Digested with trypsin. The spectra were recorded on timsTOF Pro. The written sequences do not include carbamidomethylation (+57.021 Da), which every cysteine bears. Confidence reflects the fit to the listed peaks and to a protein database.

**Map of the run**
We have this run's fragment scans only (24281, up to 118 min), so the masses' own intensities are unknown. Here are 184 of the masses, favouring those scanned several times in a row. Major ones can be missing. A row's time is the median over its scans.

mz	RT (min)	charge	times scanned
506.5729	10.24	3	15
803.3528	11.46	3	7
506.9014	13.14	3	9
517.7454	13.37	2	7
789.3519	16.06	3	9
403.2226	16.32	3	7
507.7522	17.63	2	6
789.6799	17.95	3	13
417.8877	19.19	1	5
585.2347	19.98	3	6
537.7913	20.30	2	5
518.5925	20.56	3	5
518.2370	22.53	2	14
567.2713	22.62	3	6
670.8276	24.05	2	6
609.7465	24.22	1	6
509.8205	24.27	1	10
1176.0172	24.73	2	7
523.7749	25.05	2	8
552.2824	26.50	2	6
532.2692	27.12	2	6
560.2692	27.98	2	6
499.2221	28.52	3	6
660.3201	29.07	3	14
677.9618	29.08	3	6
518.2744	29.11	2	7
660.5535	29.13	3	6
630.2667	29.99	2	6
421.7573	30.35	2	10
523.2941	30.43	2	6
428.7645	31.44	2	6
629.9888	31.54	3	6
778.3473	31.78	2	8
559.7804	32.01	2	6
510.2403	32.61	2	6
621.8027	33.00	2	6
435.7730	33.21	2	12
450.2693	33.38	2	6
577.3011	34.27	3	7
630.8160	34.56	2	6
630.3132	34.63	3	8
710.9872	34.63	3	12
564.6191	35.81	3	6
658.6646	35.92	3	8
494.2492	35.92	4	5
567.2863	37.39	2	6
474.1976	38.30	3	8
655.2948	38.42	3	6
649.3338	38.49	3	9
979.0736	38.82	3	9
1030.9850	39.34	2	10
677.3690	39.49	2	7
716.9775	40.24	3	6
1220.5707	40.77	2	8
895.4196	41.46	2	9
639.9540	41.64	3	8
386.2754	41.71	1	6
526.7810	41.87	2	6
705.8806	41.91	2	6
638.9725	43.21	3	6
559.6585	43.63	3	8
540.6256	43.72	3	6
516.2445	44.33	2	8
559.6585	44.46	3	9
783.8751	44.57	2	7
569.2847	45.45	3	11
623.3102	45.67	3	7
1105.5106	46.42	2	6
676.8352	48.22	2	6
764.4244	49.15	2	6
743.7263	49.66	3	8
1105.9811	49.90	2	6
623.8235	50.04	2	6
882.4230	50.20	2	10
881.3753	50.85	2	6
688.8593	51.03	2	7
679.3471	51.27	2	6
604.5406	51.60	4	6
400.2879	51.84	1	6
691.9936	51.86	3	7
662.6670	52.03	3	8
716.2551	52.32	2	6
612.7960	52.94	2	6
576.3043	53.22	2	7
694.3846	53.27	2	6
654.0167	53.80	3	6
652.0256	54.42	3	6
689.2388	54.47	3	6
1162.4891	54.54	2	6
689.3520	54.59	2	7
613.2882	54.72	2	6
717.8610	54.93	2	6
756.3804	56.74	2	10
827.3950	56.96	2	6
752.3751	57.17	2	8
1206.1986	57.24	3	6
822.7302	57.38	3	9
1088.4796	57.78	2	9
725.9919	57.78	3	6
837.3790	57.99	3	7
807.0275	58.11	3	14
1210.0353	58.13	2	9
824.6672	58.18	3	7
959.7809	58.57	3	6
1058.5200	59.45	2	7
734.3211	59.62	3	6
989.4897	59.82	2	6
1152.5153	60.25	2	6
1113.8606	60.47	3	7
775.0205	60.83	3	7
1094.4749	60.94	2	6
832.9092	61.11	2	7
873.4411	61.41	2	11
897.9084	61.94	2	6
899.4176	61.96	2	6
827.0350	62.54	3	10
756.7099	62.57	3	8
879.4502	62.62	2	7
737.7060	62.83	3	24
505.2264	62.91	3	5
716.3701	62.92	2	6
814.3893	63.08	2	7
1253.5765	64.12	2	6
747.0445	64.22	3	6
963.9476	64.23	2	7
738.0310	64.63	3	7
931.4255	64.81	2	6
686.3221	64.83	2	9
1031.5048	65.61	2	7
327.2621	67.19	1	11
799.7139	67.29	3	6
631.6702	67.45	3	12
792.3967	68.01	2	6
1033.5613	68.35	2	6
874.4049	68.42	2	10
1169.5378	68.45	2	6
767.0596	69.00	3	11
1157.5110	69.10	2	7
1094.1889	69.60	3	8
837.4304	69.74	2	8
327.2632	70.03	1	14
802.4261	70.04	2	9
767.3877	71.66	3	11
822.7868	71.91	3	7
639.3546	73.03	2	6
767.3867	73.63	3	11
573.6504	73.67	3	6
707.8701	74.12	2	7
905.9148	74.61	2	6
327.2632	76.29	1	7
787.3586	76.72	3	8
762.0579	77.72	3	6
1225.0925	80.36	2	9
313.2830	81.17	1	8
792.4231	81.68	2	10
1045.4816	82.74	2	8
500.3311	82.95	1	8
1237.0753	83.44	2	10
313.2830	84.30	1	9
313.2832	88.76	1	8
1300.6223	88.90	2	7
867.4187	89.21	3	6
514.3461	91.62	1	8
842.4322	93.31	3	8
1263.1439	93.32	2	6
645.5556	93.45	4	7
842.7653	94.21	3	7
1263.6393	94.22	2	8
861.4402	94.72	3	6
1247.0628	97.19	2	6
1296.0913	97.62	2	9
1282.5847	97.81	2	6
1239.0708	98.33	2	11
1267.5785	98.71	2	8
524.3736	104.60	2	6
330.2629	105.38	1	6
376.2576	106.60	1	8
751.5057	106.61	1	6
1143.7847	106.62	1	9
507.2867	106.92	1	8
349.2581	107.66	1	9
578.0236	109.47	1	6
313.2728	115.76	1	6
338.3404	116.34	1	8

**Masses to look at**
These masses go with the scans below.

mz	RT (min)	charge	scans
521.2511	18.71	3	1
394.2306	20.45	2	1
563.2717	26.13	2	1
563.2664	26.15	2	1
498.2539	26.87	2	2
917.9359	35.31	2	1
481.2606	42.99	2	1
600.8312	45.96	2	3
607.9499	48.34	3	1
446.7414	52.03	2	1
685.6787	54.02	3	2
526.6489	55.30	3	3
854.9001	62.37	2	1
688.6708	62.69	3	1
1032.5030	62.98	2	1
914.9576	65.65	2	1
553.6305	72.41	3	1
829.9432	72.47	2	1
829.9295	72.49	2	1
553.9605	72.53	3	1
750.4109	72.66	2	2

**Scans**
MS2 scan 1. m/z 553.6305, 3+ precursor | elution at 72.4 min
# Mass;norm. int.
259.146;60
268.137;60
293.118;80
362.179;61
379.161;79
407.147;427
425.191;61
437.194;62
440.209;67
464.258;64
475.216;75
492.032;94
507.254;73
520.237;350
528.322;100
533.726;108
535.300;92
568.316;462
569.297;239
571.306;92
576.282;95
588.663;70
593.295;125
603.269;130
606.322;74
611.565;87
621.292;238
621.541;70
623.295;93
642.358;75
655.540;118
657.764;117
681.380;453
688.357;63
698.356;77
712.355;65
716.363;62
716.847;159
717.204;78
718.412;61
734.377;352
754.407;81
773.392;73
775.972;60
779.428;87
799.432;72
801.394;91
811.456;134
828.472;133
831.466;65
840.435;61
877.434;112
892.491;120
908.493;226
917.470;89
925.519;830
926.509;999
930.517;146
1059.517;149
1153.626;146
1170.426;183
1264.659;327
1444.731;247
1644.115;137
Matches:
* TIYENLPFLNGIHK (almost certain)
Assigned peaks: 507.254 [b4], 520.237 [IYEN internal], 568.316 [y5], 593.295 [a5], 603.269 [b5-H2O], 621.292 [b5], 642.358 [PFLNGI internal], 716.363 [b6-H2O], 734.377 [b6], 779.428 [y13²⁺], 811.456 [y7-NH3], 828.472 [y7], 908.493 [y8-NH3], 925.519 [y8], 1264.659 [y11-NH3], 1444.731 [y12]

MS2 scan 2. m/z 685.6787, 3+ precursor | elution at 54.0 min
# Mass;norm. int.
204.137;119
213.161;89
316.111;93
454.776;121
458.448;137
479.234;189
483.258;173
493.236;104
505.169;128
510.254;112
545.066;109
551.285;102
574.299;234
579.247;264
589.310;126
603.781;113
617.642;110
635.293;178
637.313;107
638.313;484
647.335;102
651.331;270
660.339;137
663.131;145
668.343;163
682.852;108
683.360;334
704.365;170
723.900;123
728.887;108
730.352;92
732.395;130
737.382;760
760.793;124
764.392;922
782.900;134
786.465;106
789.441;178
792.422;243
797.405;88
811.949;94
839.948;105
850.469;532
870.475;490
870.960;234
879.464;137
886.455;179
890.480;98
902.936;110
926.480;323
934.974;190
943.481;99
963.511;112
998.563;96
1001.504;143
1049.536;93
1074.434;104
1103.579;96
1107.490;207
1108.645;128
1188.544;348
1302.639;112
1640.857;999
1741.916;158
Matches:
* EGEVIYRSN(+0.98)GVLVSM(+15.99)VTGK (highly likely)
Assigned peaks: 204.137 [y2], 213.161 [VI internal], 316.111 [b3], 510.254 [b5-H2O], 551.285 [y5], 638.313 [y6], 651.331 [b12-NH3²⁺], 682.852 [y13²⁺], 732.395 [y14-CH4SO²⁺], 737.382 [y7], 764.392 [y14²⁺], 786.465 [y8-CH4SO], 850.469 [y8], 870.475 [y16²⁺], 926.480 [b17²⁺], 963.511 [y18²⁺], 1103.579 [y11-H2O], 1188.544 [b11-NH3], 1640.857 [y15]

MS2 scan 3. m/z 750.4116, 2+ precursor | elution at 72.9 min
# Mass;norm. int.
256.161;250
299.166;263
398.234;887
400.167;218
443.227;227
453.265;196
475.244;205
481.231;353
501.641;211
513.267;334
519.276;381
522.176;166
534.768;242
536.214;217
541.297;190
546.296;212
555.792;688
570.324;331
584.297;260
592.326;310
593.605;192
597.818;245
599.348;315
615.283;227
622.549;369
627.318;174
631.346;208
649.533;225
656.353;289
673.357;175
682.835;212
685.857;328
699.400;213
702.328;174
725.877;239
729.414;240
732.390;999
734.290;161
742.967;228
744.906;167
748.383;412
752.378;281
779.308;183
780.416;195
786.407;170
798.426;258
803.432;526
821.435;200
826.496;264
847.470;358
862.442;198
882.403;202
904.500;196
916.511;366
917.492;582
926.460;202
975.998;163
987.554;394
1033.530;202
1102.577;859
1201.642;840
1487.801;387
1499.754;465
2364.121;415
Matches:
* AAGVVDALATIATGNR (highly likely)
Assigned peaks: 256.161 [GVV internal], 299.166 [b4], 398.234 [b5], 513.267 [b6], 584.297 [b7], 592.326 [y12-H2O²⁺], 631.346 [y6], 732.390 [y7], 786.407 [y8-NH3], 803.432 [y8], 916.511 [y9], 987.554 [y10], 1102.577 [y11], 1201.642 [y12]

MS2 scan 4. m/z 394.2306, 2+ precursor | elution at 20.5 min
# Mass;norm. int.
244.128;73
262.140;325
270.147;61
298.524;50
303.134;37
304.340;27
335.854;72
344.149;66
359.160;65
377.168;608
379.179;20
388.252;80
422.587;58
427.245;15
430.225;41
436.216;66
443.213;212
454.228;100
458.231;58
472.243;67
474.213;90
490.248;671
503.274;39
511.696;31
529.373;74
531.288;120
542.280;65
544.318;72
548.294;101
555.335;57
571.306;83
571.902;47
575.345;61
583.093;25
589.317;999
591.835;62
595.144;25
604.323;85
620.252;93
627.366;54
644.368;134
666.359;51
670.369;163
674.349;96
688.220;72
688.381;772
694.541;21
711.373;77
Matches:
* VVVLDDK (almost certain)
Assigned peaks: 244.128 [y2-H2O], 262.140 [y2], 359.160 [y3-H2O], 377.168 [y3], 443.213 [VLDD internal], 472.243 [y4-H2O], 490.248 [y4], 571.306 [y5-H2O], 589.317 [y5], 670.369 [y6-H2O], 688.381 [y6]

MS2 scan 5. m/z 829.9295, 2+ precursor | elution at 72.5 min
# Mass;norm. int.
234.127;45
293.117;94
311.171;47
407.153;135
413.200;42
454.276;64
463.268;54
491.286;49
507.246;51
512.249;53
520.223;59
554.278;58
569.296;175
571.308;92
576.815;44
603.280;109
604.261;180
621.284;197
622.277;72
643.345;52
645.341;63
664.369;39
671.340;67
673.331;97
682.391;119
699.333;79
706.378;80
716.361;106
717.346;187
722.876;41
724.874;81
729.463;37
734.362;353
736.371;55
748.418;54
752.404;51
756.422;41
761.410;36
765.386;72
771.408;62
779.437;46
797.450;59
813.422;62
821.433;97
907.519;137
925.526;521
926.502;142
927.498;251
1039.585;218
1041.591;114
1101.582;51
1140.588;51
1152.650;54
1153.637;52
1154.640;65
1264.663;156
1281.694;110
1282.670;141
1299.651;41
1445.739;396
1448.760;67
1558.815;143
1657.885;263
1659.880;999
Same neutral mass as scan 1, in a different charge state and at about the same time. Recurring here: that scan's b4, b5, b6, y8 and y13²⁺.
Matches:
* TIYENLPFLNGIHK (highly likely)
Assigned peaks: 407.153 [YEN internal], 454.276 [y4], 463.268 [y8²⁺], 507.246 [b4], 603.280 [b5-H2O], 604.261 [b5-NH3], 621.284 [b5], 664.369 [y6-NH3], 706.378 [a6], 716.361 [b6-H2O], 717.346 [b6-NH3], 722.876 [y12²⁺], 734.362 [b6], 779.437 [y13²⁺], 813.422 [b7-H2O], 821.433 [precursor-NH3²⁺], 925.526 [y8], 1152.650 [y10], 1264.663 [y11-NH3], 1281.694 [y11]

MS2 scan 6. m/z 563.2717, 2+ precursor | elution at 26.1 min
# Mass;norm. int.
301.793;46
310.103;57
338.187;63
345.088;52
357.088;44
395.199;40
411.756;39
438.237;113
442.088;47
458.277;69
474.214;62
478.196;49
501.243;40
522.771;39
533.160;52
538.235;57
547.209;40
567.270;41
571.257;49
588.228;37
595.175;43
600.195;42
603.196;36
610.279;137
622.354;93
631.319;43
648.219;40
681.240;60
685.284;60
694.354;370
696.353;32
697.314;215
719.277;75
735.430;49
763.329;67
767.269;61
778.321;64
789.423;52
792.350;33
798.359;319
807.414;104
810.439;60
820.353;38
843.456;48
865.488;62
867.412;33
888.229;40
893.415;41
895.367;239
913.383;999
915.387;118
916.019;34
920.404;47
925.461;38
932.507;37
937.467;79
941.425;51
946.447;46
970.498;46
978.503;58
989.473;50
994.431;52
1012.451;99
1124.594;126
Matches:
* LVDTSGDGFSK (almost certain)
Assigned peaks: 438.237 [y4], 610.279 [y6], 697.314 [y7], 798.359 [y8], 895.367 [y9-H2O], 913.383 [y9], 1012.451 [y10]

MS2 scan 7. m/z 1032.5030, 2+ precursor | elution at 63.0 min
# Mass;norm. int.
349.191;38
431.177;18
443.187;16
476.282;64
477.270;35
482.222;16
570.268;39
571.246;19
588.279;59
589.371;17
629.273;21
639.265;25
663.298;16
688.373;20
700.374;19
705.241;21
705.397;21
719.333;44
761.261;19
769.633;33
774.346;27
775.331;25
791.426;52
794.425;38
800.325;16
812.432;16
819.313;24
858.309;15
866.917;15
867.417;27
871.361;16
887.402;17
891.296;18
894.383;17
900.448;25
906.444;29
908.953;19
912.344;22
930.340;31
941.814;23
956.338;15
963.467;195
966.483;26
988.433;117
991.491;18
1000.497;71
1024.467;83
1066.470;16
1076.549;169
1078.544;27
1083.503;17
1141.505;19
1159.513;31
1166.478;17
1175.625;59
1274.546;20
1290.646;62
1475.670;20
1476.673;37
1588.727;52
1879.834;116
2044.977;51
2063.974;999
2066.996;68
Matches:
* ALM(+15.99)QQGEDVLGDSDLSTLR (almost certain)
Assigned peaks: 431.177 [DSDL internal], 443.187 [QQGE internal], 476.282 [y4], 570.268 [b5-H2O], 571.246 [b5-NH3], 588.279 [b5], 589.371 [y5], 774.346 [b7], 791.426 [y7], 866.917 [y16²⁺], 867.417 [y16²⁺ iso1], 871.361 [b8-H2O], 906.444 [y8], 963.467 [y9], 988.433 [b9], 1000.497 [precursor-CH4SO²⁺], 1076.549 [y10], 1083.503 [b10-H2O], 1141.505 [b11-NH3], 1175.625 [y11], 1290.646 [y12], 1588.727 [b15], 1879.834 [y17], 2063.974 [precursor]

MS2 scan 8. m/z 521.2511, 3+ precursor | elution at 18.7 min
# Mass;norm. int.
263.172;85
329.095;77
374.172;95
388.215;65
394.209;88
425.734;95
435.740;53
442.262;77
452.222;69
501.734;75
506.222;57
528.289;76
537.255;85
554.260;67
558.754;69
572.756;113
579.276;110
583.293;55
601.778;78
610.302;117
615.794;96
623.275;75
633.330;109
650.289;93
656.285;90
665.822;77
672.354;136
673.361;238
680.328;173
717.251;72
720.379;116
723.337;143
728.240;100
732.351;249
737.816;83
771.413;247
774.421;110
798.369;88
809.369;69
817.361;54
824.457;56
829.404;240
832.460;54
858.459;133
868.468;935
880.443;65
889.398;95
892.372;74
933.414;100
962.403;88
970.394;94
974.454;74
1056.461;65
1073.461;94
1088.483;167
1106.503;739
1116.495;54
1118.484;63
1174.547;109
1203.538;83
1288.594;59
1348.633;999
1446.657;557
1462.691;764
Matches:
* VNEINYDRPENAK (almost certain)
Assigned peaks: 506.222 [INYD internal], 601.778 [y10-NH3²⁺], 610.302 [y10²⁺], 615.794 [b10²⁺], 665.822 [y11-H2O²⁺], 723.337 [y12-NH3²⁺], 829.404 [y7], 974.454 [y8-H2O], 1088.483 [y9-H2O], 1106.503 [y9], 1348.633 [y11], 1462.691 [y12]

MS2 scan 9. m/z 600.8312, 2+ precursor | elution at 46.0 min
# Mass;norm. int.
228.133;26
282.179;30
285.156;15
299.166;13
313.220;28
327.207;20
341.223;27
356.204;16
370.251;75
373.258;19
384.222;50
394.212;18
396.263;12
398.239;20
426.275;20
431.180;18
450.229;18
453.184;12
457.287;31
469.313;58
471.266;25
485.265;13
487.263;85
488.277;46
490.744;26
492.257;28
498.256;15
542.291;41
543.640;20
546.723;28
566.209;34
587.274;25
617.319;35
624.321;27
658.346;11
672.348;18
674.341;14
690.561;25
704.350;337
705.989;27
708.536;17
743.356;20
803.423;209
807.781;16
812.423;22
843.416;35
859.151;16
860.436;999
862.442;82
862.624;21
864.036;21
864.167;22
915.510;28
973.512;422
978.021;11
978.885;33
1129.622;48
Matches:
* AGVIGVSEDVVR (almost certain)
Assigned peaks: 228.133 [b3], 313.220 [a4], 341.223 [b4], 373.258 [y3], 398.239 [b5], 487.263 [y9²⁺], 488.277 [y4], 617.319 [y5], 704.350 [y6], 803.423 [y7], 843.416 [y8-NH3], 860.436 [y8], 973.512 [y9], 1129.622 [y11]

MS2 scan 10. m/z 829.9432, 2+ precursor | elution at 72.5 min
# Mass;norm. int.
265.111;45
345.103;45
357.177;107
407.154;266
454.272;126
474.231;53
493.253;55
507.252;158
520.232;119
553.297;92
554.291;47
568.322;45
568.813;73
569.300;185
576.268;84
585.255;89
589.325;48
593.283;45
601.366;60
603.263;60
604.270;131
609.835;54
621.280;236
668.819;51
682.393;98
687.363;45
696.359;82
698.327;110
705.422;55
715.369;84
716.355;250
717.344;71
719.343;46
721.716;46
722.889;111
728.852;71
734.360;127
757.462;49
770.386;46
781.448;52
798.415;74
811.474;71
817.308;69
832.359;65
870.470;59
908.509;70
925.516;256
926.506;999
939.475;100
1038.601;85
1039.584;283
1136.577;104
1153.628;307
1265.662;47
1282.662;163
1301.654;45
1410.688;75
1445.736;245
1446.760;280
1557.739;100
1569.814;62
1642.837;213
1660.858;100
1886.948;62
The same neutral mass as scan 1, at another charge and at about the same time. The peaks in common include that scan's b4, b5, b6, y5 and y8.
Matches:
* TIYENLPFLNGIHK (highly likely)
Assigned peaks: 407.154 [YEN internal], 454.272 [y4], 507.252 [b4], 520.232 [IYEN internal], 568.322 [y5], 593.283 [a5], 603.263 [b5-H2O], 604.270 [b5-NH3], 621.280 [b5], 716.355 [b6-H2O], 717.344 [b6-NH3], 722.889 [y12²⁺], 734.360 [b6], 908.509 [y8-NH3], 925.516 [y8], 1038.601 [y9]

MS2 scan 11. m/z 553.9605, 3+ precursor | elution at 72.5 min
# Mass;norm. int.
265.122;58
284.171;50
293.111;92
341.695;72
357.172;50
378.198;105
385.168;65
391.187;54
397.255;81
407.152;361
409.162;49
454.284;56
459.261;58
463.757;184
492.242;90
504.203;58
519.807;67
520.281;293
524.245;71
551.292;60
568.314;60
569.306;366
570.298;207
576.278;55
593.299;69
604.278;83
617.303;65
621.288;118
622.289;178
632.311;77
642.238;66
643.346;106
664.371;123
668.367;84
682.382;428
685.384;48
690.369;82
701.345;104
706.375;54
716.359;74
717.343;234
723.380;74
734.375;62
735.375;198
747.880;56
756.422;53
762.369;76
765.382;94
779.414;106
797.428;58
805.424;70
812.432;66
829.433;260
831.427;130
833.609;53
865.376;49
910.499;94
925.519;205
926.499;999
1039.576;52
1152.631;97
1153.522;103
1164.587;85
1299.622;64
Compared with scan 10, the neutral mass is about 0.99 Da heavier. Recurring here: that scan's b5, b6 and y4. Shifted by that mass, divided by the ion's charge: that scan's y5 to 569.306, y8 to 926.499, y9 to 1039.576, y12²⁺ to 723.380.
Matches:
* TIYENLPFLN(+0.98)GIHK (almost certain)
Assigned peaks: 284.171 [y2], 293.111 [YE internal], 341.695 [y6²⁺], 378.198 [b3], 397.255 [y3], 407.152 [YEN internal], 454.284 [y4], 463.757 [y8²⁺], 520.281 [y13³⁺], 569.306 [y5], 621.288 [b5], 643.346 [PFLN(+0.98)GI internal], 682.382 [y6], 706.375 [a6], 716.359 [b6-H2O], 717.343 [b6-NH3], 723.380 [y12²⁺], 734.375 [b6], 812.432 [y7-NH3], 831.427 [b7], 926.499 [y8], 1039.576 [y9]

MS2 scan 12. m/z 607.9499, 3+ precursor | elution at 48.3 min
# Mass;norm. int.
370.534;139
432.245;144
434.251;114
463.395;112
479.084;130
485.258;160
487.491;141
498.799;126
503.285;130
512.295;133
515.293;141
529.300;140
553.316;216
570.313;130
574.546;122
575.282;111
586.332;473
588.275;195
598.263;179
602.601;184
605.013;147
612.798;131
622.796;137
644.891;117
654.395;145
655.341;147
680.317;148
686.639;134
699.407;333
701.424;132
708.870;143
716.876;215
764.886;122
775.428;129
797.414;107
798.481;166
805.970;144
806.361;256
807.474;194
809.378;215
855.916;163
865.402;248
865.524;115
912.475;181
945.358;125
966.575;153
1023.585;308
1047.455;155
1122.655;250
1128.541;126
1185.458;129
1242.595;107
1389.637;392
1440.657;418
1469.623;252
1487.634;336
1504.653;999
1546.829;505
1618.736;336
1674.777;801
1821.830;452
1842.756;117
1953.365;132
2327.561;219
Matches:
* FGIDM(+15.99)NTDHTLEEVGK (almost certain)
Assigned peaks: 432.245 [y4], 612.798 [y11-H2O²⁺], 775.428 [y7], 809.378 [y14²⁺], 912.475 [y8], 1128.541 [y10], 1242.595 [y11], 1389.637 [y12], 1440.657 [y13-CH4SO], 1487.634 [y13-NH3], 1504.653 [y13], 1618.736 [b14], 1674.777 [y15], 1821.830 [precursor]

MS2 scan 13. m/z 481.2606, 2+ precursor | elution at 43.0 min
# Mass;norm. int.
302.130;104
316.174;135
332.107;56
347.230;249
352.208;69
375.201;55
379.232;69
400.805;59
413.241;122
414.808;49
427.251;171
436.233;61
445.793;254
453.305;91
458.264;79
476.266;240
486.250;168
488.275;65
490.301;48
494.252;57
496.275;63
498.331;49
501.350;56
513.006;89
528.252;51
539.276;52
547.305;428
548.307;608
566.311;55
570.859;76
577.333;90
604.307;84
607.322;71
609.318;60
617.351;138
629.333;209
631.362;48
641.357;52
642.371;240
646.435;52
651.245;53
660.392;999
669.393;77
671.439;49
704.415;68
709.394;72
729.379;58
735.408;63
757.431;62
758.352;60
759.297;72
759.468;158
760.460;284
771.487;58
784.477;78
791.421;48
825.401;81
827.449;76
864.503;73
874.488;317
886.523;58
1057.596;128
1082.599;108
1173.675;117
Matches:
* SDVLAELSK (almost certain)
Assigned peaks: 302.130 [b3], 347.230 [y3], 413.241 [VLAE internal], 427.251 [LAEL internal], 458.264 [y4-H2O], 476.266 [y4], 486.250 [b5], 547.305 [y5], 642.371 [y6-H2O], 660.392 [y6], 759.468 [y7], 874.488 [y8]

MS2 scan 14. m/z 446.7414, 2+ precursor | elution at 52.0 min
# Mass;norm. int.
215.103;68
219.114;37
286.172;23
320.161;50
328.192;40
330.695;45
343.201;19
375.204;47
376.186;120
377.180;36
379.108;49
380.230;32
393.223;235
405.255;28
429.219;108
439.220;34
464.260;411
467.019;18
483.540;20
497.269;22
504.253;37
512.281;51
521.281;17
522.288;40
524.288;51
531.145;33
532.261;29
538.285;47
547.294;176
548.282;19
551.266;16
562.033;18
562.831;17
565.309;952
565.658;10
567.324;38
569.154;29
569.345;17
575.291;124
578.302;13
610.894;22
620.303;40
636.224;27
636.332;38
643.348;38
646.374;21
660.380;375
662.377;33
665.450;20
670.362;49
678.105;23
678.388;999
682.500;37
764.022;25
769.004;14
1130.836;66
Matches:
* DVLTAFAR (almost certain)
Assigned peaks: 215.103 [b2], 219.114 [AF internal], 320.161 [TAF internal], 328.192 [b3], 330.695 [y6-H2O²⁺], 380.230 [y7-H2O²⁺], 393.223 [y3], 464.260 [y4], 547.294 [y5-H2O], 548.282 [y5-NH3], 565.309 [y5], 660.380 [y6-H2O], 678.388 [y6]

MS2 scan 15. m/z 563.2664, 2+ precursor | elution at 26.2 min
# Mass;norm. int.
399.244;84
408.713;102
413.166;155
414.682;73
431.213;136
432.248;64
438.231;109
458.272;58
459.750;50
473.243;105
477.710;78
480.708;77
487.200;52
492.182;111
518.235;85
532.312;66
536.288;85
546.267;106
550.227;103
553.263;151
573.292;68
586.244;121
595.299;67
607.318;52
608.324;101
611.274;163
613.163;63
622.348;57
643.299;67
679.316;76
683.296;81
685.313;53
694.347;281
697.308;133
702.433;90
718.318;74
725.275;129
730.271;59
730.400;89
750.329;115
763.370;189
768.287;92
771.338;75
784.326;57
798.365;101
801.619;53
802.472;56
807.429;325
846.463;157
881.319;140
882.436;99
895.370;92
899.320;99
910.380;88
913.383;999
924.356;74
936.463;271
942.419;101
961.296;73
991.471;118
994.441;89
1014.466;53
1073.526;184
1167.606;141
Same precursor as scan 6 and at about the same time. Recurring here: scan 6's y4, y7, y8 and y9.
Matches:
* LVDTSGDGFSK (almost certain)
Assigned peaks: 438.231 [y4], 553.263 [y5], 573.292 [b6], 679.316 [y7-H2O], 697.308 [y7], 798.365 [y8], 895.370 [y9-H2O], 913.383 [y9], 994.441 [y10-H2O]

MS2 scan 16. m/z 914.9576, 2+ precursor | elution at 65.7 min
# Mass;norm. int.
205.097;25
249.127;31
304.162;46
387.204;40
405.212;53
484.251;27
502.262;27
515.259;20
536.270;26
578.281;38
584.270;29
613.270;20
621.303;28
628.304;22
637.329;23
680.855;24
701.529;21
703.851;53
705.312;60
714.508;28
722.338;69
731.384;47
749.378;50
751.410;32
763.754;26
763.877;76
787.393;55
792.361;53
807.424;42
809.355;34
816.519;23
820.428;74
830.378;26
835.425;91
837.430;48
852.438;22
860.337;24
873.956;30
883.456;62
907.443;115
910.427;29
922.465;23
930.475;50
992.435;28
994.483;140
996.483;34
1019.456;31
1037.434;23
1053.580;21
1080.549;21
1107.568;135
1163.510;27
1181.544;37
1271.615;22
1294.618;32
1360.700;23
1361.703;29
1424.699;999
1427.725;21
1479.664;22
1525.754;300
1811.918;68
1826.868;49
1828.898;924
Matches:
* FGVTPGYLSSADVM(+15.99)QIK (almost certain)
Assigned peaks: 205.097 [b2], 304.162 [b3], 387.204 [b4-H2O], 405.212 [b4], 484.251 [b5-H2O], 502.262 [b5], 703.851 [y13-H2O²⁺], 722.338 [b7], 731.384 [y6-H2O], 749.378 [y6], 820.428 [y7], 835.425 [b8], 907.443 [y8], 922.465 [b9], 994.483 [y9], 1080.549 [b11], 1107.568 [y10], 1294.618 [b13], 1360.700 [y13-CH4SO], 1361.703 [y13-CH4SO iso1], 1424.699 [y13], 1525.754 [y14], 1828.898 [precursor]

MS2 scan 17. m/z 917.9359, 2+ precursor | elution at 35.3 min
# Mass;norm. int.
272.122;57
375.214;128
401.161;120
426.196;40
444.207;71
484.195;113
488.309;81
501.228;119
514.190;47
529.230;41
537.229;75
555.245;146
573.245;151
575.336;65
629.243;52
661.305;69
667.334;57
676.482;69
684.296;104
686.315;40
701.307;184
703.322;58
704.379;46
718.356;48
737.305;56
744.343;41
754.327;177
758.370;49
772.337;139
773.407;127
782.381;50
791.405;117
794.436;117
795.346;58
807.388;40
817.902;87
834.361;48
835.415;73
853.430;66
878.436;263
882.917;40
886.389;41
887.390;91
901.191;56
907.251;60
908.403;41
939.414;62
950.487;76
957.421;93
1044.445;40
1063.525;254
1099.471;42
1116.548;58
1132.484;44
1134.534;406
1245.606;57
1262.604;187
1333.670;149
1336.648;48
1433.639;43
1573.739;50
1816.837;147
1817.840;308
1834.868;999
Matches:
* EAAETAQANASSESILDK (almost certain)
Assigned peaks: 272.122 [b3], 401.161 [b4], 484.195 [b5-H2O], 488.309 [y4], 555.245 [b6-H2O], 573.245 [b6], 575.336 [y5], 667.334 [y13²⁺], 684.296 [b7-NH3], 701.307 [b7], 704.379 [y6], 754.327 [b8-H2O], 772.337 [b8], 773.407 [y7-H2O], 782.381 [y15²⁺], 791.405 [y7], 817.902 [y16²⁺], 853.430 [y17²⁺], 878.436 [y8], 886.389 [b9], 939.414 [b10-H2O], 957.421 [b10], 1044.445 [b11], 1063.525 [y10], 1116.548 [y11-H2O], 1245.606 [y12-NH3], 1262.604 [y12], 1333.670 [y13], 1573.739 [b16], 1834.868 [precursor]

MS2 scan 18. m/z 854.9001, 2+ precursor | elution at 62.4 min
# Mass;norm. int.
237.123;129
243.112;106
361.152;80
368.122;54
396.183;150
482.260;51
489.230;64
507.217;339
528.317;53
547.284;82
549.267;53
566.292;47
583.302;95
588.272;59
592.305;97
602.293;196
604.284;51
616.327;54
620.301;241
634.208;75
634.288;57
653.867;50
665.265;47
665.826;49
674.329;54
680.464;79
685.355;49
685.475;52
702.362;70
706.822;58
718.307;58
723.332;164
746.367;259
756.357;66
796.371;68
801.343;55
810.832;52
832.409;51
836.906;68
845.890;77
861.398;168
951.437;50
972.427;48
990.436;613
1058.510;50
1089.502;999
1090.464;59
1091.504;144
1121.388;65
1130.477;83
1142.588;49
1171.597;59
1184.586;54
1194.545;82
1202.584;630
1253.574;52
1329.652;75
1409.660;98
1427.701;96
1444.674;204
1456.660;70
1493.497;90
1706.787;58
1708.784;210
Matches:
* TYNQIVEDYTTFSK (almost certain)
Assigned peaks: 237.123 [a2], 361.152 [b3-H2O], 482.260 [y4], 507.217 [b4], 583.302 [y5], 592.305 [a5], 602.293 [b5-H2O], 620.301 [b5], 665.826 [y11²⁺], 746.367 [y6], 845.890 [precursor-H2O²⁺], 861.398 [y7], 972.427 [y8-H2O], 990.436 [y8], 1089.502 [y9], 1184.586 [y10-H2O], 1202.584 [y10], 1444.674 [y12]

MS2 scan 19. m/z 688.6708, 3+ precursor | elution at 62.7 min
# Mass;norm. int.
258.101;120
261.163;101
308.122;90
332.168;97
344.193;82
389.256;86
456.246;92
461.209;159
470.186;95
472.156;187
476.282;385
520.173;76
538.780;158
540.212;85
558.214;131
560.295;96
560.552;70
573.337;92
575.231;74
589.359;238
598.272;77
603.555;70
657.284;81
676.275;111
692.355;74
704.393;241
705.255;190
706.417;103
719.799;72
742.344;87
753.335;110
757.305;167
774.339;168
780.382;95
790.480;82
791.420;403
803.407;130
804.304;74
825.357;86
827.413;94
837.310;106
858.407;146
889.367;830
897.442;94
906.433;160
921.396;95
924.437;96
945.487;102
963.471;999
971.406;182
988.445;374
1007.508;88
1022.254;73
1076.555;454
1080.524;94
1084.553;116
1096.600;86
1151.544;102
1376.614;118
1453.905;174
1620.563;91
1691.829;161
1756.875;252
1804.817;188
Same neutral mass as scan 7, in a different charge state and at about the same time. Recurring here: scan 7's b7, b9, y4, y5, y7, y9 and y10.
Matches:
* ALM(+15.99)QQGEDVLGDSDLSTLR (almost certain)
Assigned peaks: 332.168 [b3], 344.193 [y6-NH3²⁺], 389.256 [y3], 476.282 [y4], 538.780 [y10²⁺], 589.359 [y5], 704.393 [y6], 757.305 [b7-NH3], 774.339 [b7], 791.420 [y7], 858.407 [y16-NH3²⁺], 889.367 [b8], 924.437 [b9-CH4SO], 963.471 [y9], 971.406 [b9-NH3], 988.445 [b9], 1076.555 [y10]

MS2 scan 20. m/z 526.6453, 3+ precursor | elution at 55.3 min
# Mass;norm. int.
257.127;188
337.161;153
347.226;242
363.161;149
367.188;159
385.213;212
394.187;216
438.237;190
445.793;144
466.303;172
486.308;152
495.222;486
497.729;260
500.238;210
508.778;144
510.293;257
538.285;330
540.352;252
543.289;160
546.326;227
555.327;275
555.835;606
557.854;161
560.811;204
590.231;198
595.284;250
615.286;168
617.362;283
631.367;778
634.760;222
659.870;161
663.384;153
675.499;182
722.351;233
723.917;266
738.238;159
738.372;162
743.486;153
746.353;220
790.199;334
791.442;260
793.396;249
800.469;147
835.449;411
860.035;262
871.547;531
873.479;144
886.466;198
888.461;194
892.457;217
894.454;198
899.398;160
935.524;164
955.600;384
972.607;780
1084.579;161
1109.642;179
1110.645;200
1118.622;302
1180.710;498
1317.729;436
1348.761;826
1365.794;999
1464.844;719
Matches:
* LVNAAHTGALGLLTVK (almost certain)
Assigned peaks: 347.226 [y3], 546.326 [y11-H2O²⁺], 555.327 [y11²⁺], 617.362 [y13-H2O²⁺], 723.917 [y15-H2O²⁺], 743.486 [y7], 835.449 [b9], 871.547 [y9], 955.600 [y10-NH3], 972.607 [y10], 1109.642 [y11], 1110.645 [y11 iso1], 1118.622 [b12], 1180.710 [y12], 1348.761 [y14-NH3], 1365.794 [y14], 1464.844 [y15]

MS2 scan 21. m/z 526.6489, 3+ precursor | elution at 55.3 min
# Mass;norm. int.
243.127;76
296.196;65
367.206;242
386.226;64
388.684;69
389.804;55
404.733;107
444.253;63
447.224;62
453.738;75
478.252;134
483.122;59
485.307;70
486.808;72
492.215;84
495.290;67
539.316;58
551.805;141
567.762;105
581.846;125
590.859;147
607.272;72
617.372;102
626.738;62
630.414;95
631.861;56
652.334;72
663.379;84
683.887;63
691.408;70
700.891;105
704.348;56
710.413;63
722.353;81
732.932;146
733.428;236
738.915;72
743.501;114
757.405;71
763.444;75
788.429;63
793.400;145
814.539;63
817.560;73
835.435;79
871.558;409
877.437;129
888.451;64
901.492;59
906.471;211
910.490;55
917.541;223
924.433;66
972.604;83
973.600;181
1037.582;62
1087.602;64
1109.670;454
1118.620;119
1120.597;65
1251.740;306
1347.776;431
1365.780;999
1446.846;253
The same precursor as scan 20 and at about the same time. Shared peaks include scan 20's b9, b12, y7, y9, y10 and y14.
Matches:
* LVNAAHTGALGLLTVK (almost certain)
Assigned peaks: 486.808 [y10²⁺], 581.846 [y12-H2O²⁺], 590.859 [y12²⁺], 617.372 [y13-H2O²⁺], 630.414 [y6], 732.932 [y15²⁺], 733.428 [y15²⁺ iso1], 743.501 [y7], 814.539 [y8], 835.435 [b9], 871.558 [y9], 972.604 [y10], 1109.670 [y11], 1118.620 [b12], 1251.740 [y13], 1347.776 [y14-H2O], 1365.780 [y14], 1446.846 [y15-H2O]

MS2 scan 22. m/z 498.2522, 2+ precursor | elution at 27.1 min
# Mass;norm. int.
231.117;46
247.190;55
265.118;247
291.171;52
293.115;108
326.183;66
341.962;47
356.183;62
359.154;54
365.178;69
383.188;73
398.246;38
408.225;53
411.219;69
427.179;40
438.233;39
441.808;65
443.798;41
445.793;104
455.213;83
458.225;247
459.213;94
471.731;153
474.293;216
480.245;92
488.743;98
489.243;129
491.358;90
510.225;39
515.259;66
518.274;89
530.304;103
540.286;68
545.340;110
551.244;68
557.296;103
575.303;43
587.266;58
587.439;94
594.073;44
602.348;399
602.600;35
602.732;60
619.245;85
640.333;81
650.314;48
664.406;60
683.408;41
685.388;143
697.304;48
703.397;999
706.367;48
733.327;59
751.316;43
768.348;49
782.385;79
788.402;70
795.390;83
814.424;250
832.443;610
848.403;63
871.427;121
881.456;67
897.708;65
Matches:
* YETGALDVK (almost certain)
Assigned peaks: 265.118 [a2], 293.115 [b2], 359.154 [ETGA internal], 474.293 [y4], 489.243 [precursor-H2O²⁺], 545.340 [y5], 602.348 [y6], 685.388 [y7-H2O], 703.397 [y7], 814.424 [y8-H2O], 832.443 [y8]

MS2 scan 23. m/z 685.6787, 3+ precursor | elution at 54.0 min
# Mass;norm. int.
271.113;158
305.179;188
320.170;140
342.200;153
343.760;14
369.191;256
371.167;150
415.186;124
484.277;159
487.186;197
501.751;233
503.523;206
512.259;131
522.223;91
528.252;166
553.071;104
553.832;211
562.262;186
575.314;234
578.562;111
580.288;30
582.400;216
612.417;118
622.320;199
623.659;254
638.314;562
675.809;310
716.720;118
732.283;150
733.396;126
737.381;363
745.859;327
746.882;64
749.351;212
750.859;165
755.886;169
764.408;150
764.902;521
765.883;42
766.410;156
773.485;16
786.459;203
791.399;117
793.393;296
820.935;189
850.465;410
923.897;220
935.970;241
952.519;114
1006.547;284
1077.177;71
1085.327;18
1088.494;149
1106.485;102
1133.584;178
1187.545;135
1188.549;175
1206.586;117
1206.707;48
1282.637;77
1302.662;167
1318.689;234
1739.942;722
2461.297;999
The same precursor as scan 2 and at about the same time. The peaks in common include scan 2's y6, y7, y8 and y14²⁺.
Matches:
* EGEVIYRSN(+0.98)GVLVSM(+15.99)VTGK (highly likely)
Assigned peaks: 305.179 [y3], 342.200 [EVI internal], 369.191 [y7²⁺], 415.186 [b4], 623.659 [y17³⁺], 638.314 [y6], 737.381 [y7], 755.886 [y14-NH3²⁺], 764.408 [y14²⁺], 820.935 [y15²⁺], 850.465 [y8], 1006.547 [y10], 1088.494 [b10-H2O], 1106.485 [b10], 1187.545 [b11-H2O], 1188.549 [b11-NH3], 1318.689 [b12], 1739.942 [y16]

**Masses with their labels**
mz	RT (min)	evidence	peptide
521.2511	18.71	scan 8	VNEINYDRPENAK
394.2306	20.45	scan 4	VVVLDDK
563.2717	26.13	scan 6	LVDTSGDGFSK
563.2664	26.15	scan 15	LVDTSGDGFSK
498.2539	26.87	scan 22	YETGALDVK
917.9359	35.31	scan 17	EAAETAQANASSESILDK
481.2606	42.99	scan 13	SDVLAELSK
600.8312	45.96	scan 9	AGVIGVSEDVVR
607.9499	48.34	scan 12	FGIDM(+15.99)NTDHTLEEVGK
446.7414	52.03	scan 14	DVLTAFAR
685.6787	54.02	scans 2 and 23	EGEVIYRSN(+0.98)GVLVSM(+15.99)VTGK
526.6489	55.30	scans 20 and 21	LVNAAHTGALGLLTVK
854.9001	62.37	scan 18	TYNQIVEDYTTFSK
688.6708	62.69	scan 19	ALM(+15.99)QQGEDVLGDSDLSTLR
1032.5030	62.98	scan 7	ALM(+15.99)QQGEDVLGDSDLSTLR
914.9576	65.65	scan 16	FGVTPGYLSSADVM(+15.99)QIK
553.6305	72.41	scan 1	TIYENLPFLNGIHK
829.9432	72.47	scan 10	TIYENLPFLNGIHK
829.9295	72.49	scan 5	TIYENLPFLNGIHK
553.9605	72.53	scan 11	TIYENLPFLN(+0.98)GIHK
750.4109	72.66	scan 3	AAGVVDALATIATGNR